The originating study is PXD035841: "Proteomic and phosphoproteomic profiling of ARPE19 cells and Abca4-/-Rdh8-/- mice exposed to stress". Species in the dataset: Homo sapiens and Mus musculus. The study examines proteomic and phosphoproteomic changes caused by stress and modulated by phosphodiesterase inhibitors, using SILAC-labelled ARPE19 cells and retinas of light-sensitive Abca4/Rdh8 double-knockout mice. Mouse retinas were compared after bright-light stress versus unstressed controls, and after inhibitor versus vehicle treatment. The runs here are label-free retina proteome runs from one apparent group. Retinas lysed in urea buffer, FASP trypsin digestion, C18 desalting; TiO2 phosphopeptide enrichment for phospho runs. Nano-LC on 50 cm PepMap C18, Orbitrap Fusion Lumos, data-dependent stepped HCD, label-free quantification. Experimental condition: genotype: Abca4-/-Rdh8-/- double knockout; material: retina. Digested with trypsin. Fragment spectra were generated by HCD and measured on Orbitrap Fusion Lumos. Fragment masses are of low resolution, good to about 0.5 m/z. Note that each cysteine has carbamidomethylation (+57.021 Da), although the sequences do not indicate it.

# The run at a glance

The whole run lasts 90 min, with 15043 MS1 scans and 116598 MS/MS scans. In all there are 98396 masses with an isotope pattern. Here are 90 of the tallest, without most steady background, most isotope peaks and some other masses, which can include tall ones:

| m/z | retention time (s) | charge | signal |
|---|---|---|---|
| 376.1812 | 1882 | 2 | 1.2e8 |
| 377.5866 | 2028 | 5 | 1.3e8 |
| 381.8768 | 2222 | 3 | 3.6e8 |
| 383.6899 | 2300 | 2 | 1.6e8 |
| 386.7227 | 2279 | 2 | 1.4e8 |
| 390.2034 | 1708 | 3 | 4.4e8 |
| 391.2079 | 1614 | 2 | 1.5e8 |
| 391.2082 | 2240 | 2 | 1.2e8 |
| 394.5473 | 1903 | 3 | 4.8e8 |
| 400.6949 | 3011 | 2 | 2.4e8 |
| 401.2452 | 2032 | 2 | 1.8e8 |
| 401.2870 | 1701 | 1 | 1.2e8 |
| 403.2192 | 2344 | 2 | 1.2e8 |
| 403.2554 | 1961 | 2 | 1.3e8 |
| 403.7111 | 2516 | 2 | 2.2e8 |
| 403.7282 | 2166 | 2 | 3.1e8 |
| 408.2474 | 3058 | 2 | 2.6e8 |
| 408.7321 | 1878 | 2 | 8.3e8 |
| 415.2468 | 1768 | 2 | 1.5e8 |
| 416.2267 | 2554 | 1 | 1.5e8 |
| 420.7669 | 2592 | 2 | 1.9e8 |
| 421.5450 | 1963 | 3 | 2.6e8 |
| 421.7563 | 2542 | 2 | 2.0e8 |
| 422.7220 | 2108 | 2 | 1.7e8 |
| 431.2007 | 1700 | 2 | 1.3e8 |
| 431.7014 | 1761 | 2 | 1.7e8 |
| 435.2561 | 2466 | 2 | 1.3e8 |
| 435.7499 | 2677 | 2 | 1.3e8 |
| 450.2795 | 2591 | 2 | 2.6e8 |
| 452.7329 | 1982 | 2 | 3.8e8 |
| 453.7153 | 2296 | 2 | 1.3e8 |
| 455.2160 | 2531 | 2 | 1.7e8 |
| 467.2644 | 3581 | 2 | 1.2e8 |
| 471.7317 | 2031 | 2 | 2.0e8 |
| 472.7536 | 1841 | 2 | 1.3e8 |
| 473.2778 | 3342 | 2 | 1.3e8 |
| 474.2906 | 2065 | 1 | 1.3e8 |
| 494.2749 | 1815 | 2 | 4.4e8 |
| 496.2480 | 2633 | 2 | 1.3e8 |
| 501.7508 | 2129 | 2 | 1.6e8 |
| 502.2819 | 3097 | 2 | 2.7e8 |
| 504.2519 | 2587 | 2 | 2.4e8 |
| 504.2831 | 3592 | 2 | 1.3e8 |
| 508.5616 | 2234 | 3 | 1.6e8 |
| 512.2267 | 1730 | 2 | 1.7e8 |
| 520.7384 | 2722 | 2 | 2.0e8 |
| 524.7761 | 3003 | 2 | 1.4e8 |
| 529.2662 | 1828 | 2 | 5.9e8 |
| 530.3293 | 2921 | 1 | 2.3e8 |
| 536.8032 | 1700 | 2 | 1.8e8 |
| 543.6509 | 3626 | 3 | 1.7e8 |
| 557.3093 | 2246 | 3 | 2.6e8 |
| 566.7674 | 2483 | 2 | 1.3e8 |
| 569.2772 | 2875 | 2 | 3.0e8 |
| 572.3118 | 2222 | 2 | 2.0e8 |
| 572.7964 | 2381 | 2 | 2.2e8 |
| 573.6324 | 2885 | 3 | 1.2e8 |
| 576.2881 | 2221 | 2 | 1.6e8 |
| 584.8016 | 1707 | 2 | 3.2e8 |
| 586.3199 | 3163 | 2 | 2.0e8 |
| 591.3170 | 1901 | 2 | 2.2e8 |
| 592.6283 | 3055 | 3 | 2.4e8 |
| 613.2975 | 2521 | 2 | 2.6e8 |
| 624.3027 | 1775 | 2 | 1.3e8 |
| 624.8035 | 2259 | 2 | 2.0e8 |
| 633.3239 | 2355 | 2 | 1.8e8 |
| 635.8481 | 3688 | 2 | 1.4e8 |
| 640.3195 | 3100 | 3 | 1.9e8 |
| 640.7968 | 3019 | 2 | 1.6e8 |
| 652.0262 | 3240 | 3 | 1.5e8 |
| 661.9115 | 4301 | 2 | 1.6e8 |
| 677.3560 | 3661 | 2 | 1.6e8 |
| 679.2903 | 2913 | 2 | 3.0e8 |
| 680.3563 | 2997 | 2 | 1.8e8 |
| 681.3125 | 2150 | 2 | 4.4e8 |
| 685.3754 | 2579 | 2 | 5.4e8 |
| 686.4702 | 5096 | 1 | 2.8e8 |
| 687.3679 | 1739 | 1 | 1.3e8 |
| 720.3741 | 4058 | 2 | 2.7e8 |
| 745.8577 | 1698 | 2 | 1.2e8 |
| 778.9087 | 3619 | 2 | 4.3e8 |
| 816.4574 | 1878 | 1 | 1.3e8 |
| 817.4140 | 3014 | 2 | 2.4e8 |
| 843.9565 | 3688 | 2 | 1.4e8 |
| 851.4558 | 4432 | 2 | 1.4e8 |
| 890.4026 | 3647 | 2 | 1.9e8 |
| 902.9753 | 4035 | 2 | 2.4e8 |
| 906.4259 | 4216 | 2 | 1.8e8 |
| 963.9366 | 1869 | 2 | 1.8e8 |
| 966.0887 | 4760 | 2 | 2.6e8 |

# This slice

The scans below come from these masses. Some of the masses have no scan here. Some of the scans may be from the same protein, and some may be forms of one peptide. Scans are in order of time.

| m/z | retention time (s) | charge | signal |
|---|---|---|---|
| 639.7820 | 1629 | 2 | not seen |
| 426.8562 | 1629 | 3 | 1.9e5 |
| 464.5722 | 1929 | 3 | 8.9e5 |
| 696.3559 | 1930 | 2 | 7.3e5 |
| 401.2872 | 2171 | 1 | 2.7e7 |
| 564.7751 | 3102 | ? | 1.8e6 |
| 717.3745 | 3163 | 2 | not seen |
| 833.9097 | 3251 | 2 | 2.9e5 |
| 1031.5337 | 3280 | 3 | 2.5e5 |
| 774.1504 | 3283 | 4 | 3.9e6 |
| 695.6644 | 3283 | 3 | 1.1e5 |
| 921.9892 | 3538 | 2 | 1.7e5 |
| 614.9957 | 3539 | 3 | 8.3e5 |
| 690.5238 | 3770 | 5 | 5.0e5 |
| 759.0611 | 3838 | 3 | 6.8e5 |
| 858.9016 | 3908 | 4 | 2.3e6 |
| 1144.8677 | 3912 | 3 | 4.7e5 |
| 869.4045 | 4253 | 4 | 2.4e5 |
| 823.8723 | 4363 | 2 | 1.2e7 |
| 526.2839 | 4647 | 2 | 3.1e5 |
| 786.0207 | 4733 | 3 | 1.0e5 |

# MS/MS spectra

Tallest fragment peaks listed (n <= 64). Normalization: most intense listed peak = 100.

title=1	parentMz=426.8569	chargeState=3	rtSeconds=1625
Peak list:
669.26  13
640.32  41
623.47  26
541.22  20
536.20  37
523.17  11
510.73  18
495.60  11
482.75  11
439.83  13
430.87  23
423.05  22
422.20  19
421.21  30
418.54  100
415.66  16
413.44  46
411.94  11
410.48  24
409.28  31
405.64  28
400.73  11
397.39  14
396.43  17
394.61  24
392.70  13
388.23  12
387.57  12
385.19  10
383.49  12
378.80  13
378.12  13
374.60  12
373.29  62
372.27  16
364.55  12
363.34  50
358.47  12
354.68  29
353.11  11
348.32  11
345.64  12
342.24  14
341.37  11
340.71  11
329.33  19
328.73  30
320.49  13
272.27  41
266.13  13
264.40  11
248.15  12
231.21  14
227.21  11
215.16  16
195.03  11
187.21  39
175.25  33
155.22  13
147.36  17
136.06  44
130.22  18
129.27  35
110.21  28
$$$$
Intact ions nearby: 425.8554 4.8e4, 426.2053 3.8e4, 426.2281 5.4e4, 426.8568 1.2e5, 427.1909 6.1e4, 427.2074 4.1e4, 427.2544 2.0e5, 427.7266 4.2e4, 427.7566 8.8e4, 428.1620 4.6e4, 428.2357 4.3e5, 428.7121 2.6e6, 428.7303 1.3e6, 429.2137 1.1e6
Peak assignments:
y_1 +R 175.25
y_2 +P 272.27
y_3 +T 373.29
y_3^2 187.21
y_4 +Y 536.20
y_5 +S 623.47
b_2 +KH 266.13
b_4 +CD 541.22
b_5^2 +D 328.73
b_6^2 +S 372.27
b_3-NH3 409.28
prec-H2O^3 421.21
imm. H 110.21
imm. Y 136.06
Putative IDs:
1) KHCDDSYTPR, 0.99

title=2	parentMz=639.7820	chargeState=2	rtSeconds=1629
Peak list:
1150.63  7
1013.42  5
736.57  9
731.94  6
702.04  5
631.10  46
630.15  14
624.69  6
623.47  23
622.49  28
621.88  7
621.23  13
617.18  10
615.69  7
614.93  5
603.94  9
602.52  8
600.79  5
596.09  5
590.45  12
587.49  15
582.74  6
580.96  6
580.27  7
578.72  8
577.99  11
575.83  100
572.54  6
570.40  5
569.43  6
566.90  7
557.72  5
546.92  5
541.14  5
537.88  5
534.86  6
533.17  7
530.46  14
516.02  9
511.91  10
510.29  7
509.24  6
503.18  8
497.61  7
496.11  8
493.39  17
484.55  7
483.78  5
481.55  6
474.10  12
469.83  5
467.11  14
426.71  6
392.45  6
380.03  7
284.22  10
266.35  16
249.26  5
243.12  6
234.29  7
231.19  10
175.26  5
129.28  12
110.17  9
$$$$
The same neutral mass as scan 1, in a different charge state and at about the same time. The peaks in common include scan 1's b_2, b_4 and y_1.
Peak assignments:
y_1 +R 175.26
y_8 1013.42
y_9 +H 1150.63
y_9^2 575.83
b_2 +KH 266.35
b_4 +CD 541.14
b_2-NH3 249.26
prec-H2O^2 631.10
imm. H 110.17
Putative IDs:
1) KHCDDSYTPR, 0.95

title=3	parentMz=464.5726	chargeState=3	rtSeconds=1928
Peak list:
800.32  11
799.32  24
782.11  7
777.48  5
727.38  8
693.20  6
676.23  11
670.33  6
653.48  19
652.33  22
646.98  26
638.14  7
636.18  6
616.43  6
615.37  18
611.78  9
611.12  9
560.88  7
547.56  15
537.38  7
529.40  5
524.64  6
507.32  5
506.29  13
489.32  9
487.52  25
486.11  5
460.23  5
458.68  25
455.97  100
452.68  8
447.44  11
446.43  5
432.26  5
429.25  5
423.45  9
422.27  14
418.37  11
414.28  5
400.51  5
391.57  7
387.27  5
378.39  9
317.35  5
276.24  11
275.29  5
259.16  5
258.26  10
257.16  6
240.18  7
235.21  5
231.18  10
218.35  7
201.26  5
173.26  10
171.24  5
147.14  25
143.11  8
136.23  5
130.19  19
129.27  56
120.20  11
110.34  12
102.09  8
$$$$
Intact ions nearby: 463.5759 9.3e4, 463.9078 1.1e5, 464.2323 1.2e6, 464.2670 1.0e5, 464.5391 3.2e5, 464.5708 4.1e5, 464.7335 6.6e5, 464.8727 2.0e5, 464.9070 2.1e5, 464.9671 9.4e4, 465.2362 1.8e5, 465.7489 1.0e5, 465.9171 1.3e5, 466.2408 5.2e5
Peak assignments:
y_1 +K 147.14
y_4 +ASI 418.37
y_5 +E 547.56
y_10^2 524.64
y_12^2 +SS 611.78
y_13^2 +A 646.98
b_2 +VA 171.24
b_3 +S 258.26
b_5 +SD 460.23
y_1-H2O 129.27
y_5-H2O 529.40
b_3-H2O 240.18
a_2 143.11
Putative IDs:
1) VASSDASNIEASIK, 0.95

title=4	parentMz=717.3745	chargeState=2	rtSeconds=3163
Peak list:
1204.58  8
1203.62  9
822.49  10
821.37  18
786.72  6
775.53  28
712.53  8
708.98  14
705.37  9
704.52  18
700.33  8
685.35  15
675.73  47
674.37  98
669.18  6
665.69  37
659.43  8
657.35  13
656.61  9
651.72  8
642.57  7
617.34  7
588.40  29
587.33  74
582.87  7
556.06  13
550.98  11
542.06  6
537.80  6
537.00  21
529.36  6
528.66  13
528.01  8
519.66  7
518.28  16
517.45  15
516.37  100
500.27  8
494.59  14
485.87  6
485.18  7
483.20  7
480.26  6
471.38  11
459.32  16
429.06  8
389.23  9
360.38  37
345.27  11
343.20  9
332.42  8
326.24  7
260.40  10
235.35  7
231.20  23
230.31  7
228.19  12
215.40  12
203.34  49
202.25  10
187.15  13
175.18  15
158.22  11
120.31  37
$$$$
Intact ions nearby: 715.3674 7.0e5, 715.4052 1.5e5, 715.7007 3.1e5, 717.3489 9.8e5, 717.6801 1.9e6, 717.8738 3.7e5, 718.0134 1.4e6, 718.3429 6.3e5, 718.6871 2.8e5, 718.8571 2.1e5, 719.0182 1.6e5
Peak assignments:
y_2 +LK 260.40
y_3 +E 389.23
y_5 +VE 617.34
y_6 +S 704.52
y_7 +A 775.53
y_11 1203.62
b_2 +MV 231.20
b_3 +N 345.27
b_6 +SNL 659.43
y_4-H2O 500.27
b_5-NH3 529.36
b_6-NH3 642.57
b_7-H2O 712.53
a_2 203.34
y_4 or a_5 518.28
y_6 M+1 705.37
y_11 M+1 1204.58
Putative IDs:
1) MVNSNLASVEELK, 0.90

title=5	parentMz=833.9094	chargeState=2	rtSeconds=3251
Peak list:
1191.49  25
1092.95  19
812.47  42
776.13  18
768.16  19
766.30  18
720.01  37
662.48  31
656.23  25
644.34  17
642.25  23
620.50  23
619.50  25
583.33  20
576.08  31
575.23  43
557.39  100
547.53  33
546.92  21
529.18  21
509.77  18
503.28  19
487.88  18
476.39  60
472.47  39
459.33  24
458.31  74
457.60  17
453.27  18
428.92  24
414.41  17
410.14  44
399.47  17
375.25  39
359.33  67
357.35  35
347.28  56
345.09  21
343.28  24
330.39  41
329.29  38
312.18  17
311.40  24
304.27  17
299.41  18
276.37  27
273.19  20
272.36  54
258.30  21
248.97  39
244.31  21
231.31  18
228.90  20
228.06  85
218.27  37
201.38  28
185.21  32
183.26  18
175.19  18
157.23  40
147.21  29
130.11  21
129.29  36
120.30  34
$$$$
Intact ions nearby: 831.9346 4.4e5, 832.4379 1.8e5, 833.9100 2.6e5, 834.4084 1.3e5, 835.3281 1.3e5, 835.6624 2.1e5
Peak assignments:
y_1 +K 147.21
y_2 +A 218.27
y_3 +E 347.28
y_5 +AE 547.53
y_6 +D 662.48
y_9^2 +VCK[Carbamyl] 546.92
b_2 +VG 157.23
b_3 +A 228.06
b_4 +F 375.25
b_6 +TV 575.23
y_6-H2O 644.34
b_4-H2O 357.35
b_5-H2O 458.31
b_6-H2O 557.39
a_2 or y_1-H2O 129.29
y_4 or b_5 476.39
y_10 or b_11 1191.49
imm. F 120.30
b_5-H2O M+1 459.33
Putative IDs:
1) VGAFTVVCK[Carbamyl]DAEEAK, 0.90

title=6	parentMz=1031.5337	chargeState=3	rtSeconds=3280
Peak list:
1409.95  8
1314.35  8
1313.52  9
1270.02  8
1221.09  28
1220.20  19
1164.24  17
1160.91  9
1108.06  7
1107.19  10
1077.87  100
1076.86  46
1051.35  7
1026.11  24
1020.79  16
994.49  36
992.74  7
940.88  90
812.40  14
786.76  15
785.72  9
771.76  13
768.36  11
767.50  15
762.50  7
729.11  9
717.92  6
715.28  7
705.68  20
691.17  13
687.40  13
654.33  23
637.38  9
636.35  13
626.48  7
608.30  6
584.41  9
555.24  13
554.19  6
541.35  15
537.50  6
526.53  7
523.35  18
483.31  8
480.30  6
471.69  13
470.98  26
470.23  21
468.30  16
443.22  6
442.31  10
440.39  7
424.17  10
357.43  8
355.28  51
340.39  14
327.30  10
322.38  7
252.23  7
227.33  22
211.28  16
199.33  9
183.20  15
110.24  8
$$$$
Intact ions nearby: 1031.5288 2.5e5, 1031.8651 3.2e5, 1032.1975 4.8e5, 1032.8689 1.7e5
Peak assignments:
y_5 687.40
y_7 +PR 940.88
y_7^2 470.98
y_12 1409.95
y_12^2 705.68
y_13^2 +N 762.50
y_19^2 1107.19
y_21^2 +LL 1220.20
y_22^2 +V 1270.02
y_23^2 +S 1313.52
b_2 +IP 211.28
b_3 +E 340.39
b_4 +Q 468.30
b_5 +S 555.24
b_6 +V 654.33
b_7 +L 767.50
b_14^2 785.72
b_20^2 1076.86
b_3-H2O 322.38
b_5-H2O 537.50
b_6-H2O 636.35
a_2 183.20
a_4 440.39
a_6 626.48
imm. H 110.24
Putative IDs:
1) IPEQSVLLLHACAHNPTGVDPRPEQWK, 0.90

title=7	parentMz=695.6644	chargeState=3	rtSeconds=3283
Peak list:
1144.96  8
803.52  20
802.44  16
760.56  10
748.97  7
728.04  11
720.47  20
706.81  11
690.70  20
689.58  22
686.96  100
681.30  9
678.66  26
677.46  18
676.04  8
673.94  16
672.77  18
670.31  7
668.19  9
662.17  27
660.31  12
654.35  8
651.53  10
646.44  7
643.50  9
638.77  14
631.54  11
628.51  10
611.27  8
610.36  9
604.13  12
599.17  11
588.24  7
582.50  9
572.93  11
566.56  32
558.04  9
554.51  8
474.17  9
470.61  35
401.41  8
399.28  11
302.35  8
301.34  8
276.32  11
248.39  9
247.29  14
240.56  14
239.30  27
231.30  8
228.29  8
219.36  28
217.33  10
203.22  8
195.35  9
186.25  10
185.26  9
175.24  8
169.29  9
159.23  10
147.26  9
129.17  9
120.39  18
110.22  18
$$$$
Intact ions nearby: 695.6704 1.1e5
Peak assignments:
y_1 +R 175.24
y_3 +LL 401.41
y_5^2 +SL 301.34
y_8 +GGS 802.44
y_9^2 +H 470.61
y_11^2 +AW 599.17
y_13^2 +TD 706.81
b_2 +TH 239.30
b_2^2 120.39
b_3 +C 399.28
b_5-H2O 654.35
imm. H 110.22
imm. W 159.23
Putative IDs:
1) THCCLTDAWHGGSSLLLR selected as M+1, 0.99

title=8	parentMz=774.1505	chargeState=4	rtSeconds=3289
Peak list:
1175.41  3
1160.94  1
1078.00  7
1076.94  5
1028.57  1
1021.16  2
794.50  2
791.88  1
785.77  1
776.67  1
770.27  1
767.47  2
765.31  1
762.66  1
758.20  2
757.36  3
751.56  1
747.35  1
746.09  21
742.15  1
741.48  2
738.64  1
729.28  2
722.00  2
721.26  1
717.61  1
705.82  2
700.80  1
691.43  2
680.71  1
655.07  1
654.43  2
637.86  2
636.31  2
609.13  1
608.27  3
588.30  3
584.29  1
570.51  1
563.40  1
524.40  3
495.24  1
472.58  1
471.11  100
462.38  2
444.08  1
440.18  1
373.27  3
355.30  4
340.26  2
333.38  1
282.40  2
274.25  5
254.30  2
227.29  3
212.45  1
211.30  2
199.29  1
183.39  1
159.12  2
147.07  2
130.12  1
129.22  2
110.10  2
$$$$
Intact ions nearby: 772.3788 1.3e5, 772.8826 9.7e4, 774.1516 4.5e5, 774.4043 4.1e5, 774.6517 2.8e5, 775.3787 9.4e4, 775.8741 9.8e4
Peak assignments:
y_7^2 471.11
b_7 767.47
b_20^2 1076.94
Putative IDs:
1) IPEQSVLLLHACAHNPTGVDPRPEQWK selected as M+1, 0.55
2) IPEQSVLLLHACAHNPTGVDPRPEQ[Deamidated]WK, 0.30
3) other, 0.15

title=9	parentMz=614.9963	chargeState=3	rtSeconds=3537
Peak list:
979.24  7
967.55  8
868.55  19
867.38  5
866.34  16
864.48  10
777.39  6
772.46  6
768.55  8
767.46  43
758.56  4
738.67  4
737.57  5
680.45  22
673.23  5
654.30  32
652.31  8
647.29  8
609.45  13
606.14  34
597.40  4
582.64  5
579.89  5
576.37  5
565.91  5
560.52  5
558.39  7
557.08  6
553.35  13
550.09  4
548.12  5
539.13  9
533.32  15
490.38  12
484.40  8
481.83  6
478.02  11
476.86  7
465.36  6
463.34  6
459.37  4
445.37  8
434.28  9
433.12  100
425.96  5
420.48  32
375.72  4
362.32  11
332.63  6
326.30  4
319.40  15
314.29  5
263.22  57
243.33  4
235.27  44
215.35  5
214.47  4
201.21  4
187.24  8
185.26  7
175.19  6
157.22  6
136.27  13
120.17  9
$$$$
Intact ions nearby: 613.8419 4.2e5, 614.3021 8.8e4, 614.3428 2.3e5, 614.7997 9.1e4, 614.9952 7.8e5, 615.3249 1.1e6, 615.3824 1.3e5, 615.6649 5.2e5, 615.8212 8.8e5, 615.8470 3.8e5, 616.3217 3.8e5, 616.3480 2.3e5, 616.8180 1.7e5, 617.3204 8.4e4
Peak assignments:
y_1 +R 175.19
y_3 +GS 319.40
y_4 +T 420.48
y_5 +I 533.32
y_7 +SF 767.46
y_8 +P 864.48
y_15^2 758.56
b_2 +TI 215.35
b_4 +LH 465.36
b_8 737.57
b_10^2 +EL 490.38
b_11^2 +P 539.13
y_1-H2O 157.22
a_2 187.24
y_6 or b_7 680.45
prec-H2O^3 609.45
imm. F 120.17
y_7 M+1 768.55
Putative IDs:
1) TILHGGTGELPSFITGSR, 0.99

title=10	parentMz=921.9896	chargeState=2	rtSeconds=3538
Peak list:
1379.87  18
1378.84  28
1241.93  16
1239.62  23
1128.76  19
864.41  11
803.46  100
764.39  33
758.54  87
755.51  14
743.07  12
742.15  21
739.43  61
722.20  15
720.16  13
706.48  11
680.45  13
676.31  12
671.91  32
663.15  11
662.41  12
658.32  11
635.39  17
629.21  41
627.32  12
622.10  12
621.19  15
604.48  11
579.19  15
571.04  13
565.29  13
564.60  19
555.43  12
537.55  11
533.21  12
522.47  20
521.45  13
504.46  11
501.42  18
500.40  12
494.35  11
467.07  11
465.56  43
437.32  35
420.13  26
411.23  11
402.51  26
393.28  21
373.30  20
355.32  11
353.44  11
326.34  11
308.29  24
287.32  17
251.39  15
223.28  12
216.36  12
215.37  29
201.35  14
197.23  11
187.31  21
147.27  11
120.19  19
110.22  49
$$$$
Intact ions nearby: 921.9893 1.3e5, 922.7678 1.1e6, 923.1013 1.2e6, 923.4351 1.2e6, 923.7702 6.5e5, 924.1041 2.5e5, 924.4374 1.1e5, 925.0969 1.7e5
Same neutral mass as scan 9, in a different charge state and at about the same time. Recurring here: scan 9's b_2, b_4, y_4, y_5, y_8 and y_15^2.
Peak assignments:
y_4 420.13
y_5 +I 533.21
y_8 +PSF 864.41
y_14 1378.84
y_15^2 +H 758.54
b_2 +TI 215.37
b_4 +LH 465.56
b_5 +G 522.47
b_2-H2O 197.23
b_5-H2O 504.46
a_2 187.31
a_4 437.32
a_5 494.35
b_7-H2O or y_6-H2O 662.41
y_6 or b_7 680.45
imm. H 110.22
imm. F 120.19
y_14 M+1 1379.87
Putative IDs:
1) TILHGGTGELPSFITGSR, 0.99

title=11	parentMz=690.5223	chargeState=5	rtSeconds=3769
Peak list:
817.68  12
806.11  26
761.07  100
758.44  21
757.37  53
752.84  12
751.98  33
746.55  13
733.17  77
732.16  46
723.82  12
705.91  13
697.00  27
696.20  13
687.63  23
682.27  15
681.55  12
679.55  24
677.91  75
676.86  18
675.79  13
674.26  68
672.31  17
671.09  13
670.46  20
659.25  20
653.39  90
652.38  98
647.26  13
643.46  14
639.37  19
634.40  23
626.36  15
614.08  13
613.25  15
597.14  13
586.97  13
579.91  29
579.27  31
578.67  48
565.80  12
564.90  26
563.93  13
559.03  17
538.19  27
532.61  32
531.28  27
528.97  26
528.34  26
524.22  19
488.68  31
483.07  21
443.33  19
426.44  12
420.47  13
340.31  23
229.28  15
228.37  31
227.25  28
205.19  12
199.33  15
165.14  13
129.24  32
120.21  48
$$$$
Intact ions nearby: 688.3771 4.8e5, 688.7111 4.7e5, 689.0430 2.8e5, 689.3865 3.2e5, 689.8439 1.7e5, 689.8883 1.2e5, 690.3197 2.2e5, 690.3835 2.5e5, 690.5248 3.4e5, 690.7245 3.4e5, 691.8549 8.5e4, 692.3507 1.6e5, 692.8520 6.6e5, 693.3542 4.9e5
Peak assignments:
y_4 531.28
y_6 +PE 757.37
y_11^2 652.38
y_13^2 +FC 806.11
b_9^2 532.61
b_11^2 +IT 639.37
b_12^2 +D 697.00
b_13^2 +Q 761.07
b_14^2 or b_21^3 817.68
imm. F 120.21
y_6 M+1 758.44
Putative IDs:
1) EGSSHNWQHITDQIGM[Oxidation]FCFTGLKPEQVER selected as M+1, 0.30
2) EGSSHN[Deamidated]WQHITDQIGM[Oxidation]FCFTGLKPEQVER, 0.15
3) other, 0.55

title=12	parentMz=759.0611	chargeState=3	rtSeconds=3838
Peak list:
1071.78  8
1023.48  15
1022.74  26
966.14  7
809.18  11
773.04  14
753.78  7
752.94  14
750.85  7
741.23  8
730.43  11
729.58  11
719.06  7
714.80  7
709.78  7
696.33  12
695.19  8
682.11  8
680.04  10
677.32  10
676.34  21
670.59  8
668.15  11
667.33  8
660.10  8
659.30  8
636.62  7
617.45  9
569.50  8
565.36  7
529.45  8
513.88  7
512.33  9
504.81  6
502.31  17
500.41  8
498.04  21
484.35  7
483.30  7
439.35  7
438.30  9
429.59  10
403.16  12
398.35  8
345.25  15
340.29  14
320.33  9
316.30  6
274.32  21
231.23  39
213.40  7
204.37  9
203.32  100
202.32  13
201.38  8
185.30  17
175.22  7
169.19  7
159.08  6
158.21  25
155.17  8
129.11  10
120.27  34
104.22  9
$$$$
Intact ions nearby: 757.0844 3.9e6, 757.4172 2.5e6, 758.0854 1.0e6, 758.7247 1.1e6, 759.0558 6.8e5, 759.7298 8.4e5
Peak assignments:
y_1 +R 175.22
y_2 +V 274.32
y_3 +E 403.16
y_3^2 202.32
y_4 +V 502.31
y_5 +D 617.45
y_11^2 680.04
y_12^2 +V 729.58
y_18^2 1022.74
y_18^3 682.11
b_2 +MV 231.23
b_3 +N 345.25
b_6 +SNL 659.30
y_1-NH3 158.21
a_2 203.32
y_6 or b_7 730.43
y_13^2 or b_14^2 773.04
prec-H2O^3 752.94
Putative IDs:
1) MVNSNLASVEELKEIDVEVR selected as M+1, 0.85
2) other, 0.15

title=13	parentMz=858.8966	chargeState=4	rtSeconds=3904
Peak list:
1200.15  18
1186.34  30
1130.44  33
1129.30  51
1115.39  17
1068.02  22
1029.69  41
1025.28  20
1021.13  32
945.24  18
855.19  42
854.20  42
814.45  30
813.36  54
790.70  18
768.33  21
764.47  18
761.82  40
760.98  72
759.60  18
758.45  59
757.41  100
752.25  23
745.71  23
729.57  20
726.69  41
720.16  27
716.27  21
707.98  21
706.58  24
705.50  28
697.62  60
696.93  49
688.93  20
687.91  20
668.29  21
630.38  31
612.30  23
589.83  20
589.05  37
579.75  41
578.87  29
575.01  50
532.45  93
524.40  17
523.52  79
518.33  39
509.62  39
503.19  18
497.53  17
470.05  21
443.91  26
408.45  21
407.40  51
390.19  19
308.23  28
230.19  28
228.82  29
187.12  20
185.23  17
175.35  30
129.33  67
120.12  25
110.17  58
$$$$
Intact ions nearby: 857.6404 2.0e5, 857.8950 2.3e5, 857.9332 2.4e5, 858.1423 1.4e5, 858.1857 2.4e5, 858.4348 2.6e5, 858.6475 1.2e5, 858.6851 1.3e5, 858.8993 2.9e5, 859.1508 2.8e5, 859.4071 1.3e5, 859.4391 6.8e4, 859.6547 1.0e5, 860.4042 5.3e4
Peak assignments:
y_1 +R 175.35
y_7^2 443.91
y_17^2 1021.13
y_19^2 +TD 1129.30
b_2 +EG 187.12
b_6 612.30
b_10^2 589.05
b_12^2 +TD 696.93
b_13^2 +Q 760.98
y_4 or b_9^2 532.45
imm. H 110.17
imm. F 120.12
Putative IDs:
1) EGSSHNWQHITDQIGMFCFTGLKPEQ[Deamidated]VER, 0.40
2) EGSSHNWQHITDQ[Deamidated]IGMFCFTGLKPEQVER, 0.20
3) other, 0.40
The fragments leave the site open.

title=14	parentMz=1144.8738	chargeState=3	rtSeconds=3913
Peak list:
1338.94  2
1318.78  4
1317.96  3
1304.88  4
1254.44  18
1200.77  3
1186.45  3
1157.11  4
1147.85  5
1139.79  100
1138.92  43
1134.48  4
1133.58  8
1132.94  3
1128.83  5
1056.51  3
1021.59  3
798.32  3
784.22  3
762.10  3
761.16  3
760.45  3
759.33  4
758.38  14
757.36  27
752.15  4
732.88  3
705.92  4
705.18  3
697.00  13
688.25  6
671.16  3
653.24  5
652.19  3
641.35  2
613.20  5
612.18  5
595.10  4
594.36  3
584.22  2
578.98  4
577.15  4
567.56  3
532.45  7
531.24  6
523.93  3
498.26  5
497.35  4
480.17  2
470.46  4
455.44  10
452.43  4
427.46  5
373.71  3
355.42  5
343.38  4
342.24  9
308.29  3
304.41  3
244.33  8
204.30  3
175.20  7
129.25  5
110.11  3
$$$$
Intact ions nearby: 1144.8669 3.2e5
Peak assignments:
y_1 +R 175.20
y_4 +QVE 531.24
y_6 +PE 757.36
b_5 498.26
b_6 +N 612.18
b_7 +W 798.32
b_12^2 697.00
b_5-H2O 480.17
a_6 584.22
imm. H 110.11
y_6 M+1 758.38
Putative IDs:
1) EGSSHNWQHITDQIGMFCFTGLKPEQVER selected as M+1, 0.50
2) EGSSHNWQHITDQIGMFCFTGLKPEQ[Deamidated]VER, 0.20
3) EGSSHNWQHITDQ[Deamidated]IGMFCFTGLKPEQVER, 0.05
4) other, 0.25

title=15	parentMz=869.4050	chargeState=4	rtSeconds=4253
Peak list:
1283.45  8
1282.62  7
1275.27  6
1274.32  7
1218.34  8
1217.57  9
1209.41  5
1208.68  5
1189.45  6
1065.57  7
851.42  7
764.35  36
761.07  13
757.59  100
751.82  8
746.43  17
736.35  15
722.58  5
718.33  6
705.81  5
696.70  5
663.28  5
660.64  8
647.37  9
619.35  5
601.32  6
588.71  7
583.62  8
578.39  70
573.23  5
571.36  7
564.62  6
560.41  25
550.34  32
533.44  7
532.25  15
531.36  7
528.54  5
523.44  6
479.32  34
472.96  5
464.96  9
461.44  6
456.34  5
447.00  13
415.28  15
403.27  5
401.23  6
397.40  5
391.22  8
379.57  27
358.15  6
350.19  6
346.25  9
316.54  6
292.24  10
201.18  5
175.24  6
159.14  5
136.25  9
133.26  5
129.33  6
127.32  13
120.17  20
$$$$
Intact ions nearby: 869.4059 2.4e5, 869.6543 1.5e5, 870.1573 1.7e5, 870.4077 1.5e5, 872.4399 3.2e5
Peak assignments:
y_1 +R 175.24
y_3 +VE 403.27
y_4 +Q 531.36
y_6 +PE 757.59
y_6^2 379.57
y_7^2 +K[Carbamyl] 464.96
b_9^2 532.25
b_13^2 761.07
b_21^2 1217.57
b_22^2 +L 1274.32
imm. F 120.17
Putative IDs:
1) EGSSHNWQHITDQIGMFCFTGLK[Carbamyl]PEQVER, 0.90

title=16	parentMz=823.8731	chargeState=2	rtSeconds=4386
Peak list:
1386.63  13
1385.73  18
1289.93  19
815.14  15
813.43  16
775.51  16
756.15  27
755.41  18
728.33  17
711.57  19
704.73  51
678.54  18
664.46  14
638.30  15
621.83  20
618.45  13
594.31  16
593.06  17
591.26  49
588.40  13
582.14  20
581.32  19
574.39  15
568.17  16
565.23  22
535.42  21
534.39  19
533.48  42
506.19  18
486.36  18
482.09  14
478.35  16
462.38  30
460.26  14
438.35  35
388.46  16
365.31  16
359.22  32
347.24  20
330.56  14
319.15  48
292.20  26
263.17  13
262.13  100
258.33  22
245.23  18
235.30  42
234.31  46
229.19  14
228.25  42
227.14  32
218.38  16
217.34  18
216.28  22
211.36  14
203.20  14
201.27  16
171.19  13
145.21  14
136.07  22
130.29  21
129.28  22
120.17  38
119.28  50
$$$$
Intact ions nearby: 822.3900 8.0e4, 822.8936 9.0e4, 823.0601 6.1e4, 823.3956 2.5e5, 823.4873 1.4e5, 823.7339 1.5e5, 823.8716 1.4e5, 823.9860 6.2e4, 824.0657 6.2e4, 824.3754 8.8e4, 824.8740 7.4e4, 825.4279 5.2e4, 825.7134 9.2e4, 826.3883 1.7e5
Peak assignments:
y_2 +SK 234.31
y_3 +I 347.24
y_4 +D 462.38
y_5 +E 591.26
y_6 +L 704.73
y_7 +A 775.51
y_7^2 388.46
y_9^2 +SG 460.26
y_13 1385.73
b_2 +TC 262.13
b_3 +G 319.15
b_5 +FD 581.32
b_6 +F 728.33
y_1-H2O 129.28
y_2-H2O 216.28
y_5-NH3 574.39
a_4 438.35
prec-H2O^2 815.14
y_13 M+1 1386.63
Putative IDs:
1) TCGFDFSGALEDISK, 0.95

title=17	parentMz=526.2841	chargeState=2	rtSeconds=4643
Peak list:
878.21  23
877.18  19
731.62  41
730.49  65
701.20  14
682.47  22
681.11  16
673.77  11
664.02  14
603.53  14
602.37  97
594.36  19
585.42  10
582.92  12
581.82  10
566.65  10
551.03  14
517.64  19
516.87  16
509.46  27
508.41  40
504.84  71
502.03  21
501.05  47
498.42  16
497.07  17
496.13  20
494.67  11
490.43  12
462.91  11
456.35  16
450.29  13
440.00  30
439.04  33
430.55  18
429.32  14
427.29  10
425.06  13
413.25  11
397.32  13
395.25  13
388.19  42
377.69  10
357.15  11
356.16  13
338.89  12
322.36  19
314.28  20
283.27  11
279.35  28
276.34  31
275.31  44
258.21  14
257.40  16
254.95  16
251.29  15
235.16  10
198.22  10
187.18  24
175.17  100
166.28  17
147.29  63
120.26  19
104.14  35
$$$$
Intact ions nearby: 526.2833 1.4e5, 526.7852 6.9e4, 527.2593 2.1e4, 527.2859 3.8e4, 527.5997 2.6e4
Peak assignments:
y_1 +K 147.29
y_2 +Q 275.31
y_3 +I 388.19
y_4 +L 501.05
y_4^2 251.29
y_5 +T 602.37
y_6 +Q 730.49
b_1 +[Carbamyl]-M 175.17
b_3 +FQ 450.29
y_5-NH3 585.42
imm. M 104.14
imm. F 120.26
y_4 M+1 502.03
y_5 M+1 603.53
Putative IDs:
1) [Carbamyl]-MFQTLIQK, 0.90

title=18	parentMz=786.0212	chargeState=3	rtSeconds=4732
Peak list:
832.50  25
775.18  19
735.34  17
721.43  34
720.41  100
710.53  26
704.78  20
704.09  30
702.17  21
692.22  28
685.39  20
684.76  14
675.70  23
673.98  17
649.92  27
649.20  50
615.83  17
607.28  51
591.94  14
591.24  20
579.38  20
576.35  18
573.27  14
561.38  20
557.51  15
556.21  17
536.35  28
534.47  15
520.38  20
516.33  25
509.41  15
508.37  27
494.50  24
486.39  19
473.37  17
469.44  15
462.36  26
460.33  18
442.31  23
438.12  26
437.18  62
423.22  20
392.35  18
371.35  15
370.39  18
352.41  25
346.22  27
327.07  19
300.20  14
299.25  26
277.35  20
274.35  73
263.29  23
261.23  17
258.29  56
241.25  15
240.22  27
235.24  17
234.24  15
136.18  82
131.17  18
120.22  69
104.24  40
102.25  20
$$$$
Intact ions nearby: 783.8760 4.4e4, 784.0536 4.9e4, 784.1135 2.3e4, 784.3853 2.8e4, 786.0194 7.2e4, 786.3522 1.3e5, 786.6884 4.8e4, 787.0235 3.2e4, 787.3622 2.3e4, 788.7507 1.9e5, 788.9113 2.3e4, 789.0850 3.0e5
Peak assignments:
y_2 +SK 234.24
y_4 +DI 462.36
y_8 832.50
b_2 +YY 327.07
b_3 +D 442.31
b_7^2 486.39
a_2 299.25
y_5 or y_11^2 591.24
b_5 or b_11-H2O^2 710.53
imm. F 120.22
imm. Y 136.18
Putative IDs:
1) YYDPK[Carbamyl]TCGFDFSGALEDISK, 0.80
2) [Carbamyl]-YYDPKTCGFDFSGALEDISK, 0.05
3) other, 0.15
The fragments leave the site open.

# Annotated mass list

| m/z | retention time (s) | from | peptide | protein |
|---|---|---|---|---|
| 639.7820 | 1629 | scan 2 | KHCDDSYTPR | Cpox |
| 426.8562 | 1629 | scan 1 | KHCDDSYTPR | Cpox |
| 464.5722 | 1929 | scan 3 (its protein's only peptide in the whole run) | VASSDASNIEASIK | Acad10 (rests on one peptide) |
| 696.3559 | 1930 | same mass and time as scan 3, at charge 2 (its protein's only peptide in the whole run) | VASSDASNIEASIK | Acad10 (rests on one peptide) |
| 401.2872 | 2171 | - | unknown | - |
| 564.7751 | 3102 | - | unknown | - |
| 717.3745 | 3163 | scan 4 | MVNSNLASVEELK | Pdha1 |
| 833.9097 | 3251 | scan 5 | VGAFTVVCK[Carbamyl]DAEEAK | Got2 |
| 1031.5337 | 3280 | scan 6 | IPEQSVLLLHACAHNPTGVDPRPEQWK | Got2 |
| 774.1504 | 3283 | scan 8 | IPEQSVLLLHACAHNPTGVDPRPEQWK selected as M+1 (modification uncertain) | Got2 |
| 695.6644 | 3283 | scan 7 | THCCLTDAWHGGSSLLLR selected as M+1 | Engase |
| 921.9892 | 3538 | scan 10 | TILHGGTGELPSFITGSR | Aipl1 |
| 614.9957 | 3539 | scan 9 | TILHGGTGELPSFITGSR | Aipl1 |
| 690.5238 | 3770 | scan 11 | EGSSHNWQHITDQIGM[Oxidation]FCFTGLKPEQVER selected as M+1 (only a guess) | Got2, if the peptide is right |
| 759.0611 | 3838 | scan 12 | MVNSNLASVEELKEIDVEVR selected as M+1 | Pdha1 |
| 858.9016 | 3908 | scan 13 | EGSSHNWQHITDQIGMFCFTGLKPEQ[Deamidated]VER (only a guess) | Got2, if the peptide is right |
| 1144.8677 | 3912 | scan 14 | EGSSHNWQHITDQIGMFCFTGLKPEQVER selected as M+1 (uncertain) | Got2, if the peptide is right |
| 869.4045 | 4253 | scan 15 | EGSSHNWQHITDQIGMFCFTGLK[Carbamyl]PEQVER | Got2 |
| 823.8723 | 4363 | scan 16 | TCGFDFSGALEDISK | Got2 |
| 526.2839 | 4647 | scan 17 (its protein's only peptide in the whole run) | [Carbamyl]-MFQTLIQK | Atp5mj (rests on one peptide) |
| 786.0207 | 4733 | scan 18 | YYDPK[Carbamyl]TCGFDFSGALEDISK (site uncertain) | Got2 |

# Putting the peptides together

- Scans 4 and 12: 2 peptides of Pyruvate dehydrogenase E1 component subunit alpha, somatic form, mitochondrial (Pdha1, P35486). These scans cover residues 324-343 of its 390 residues.
- Scans 5, 6, 8, 15, 16 and 18: 5 peptides of Aspartate aminotransferase, mitochondrial (Got2, P05202). These scans cover residues 181-227, 288-302 and 365-393 of its 430 residues. Scans 11, 13 and 14 may belong here too.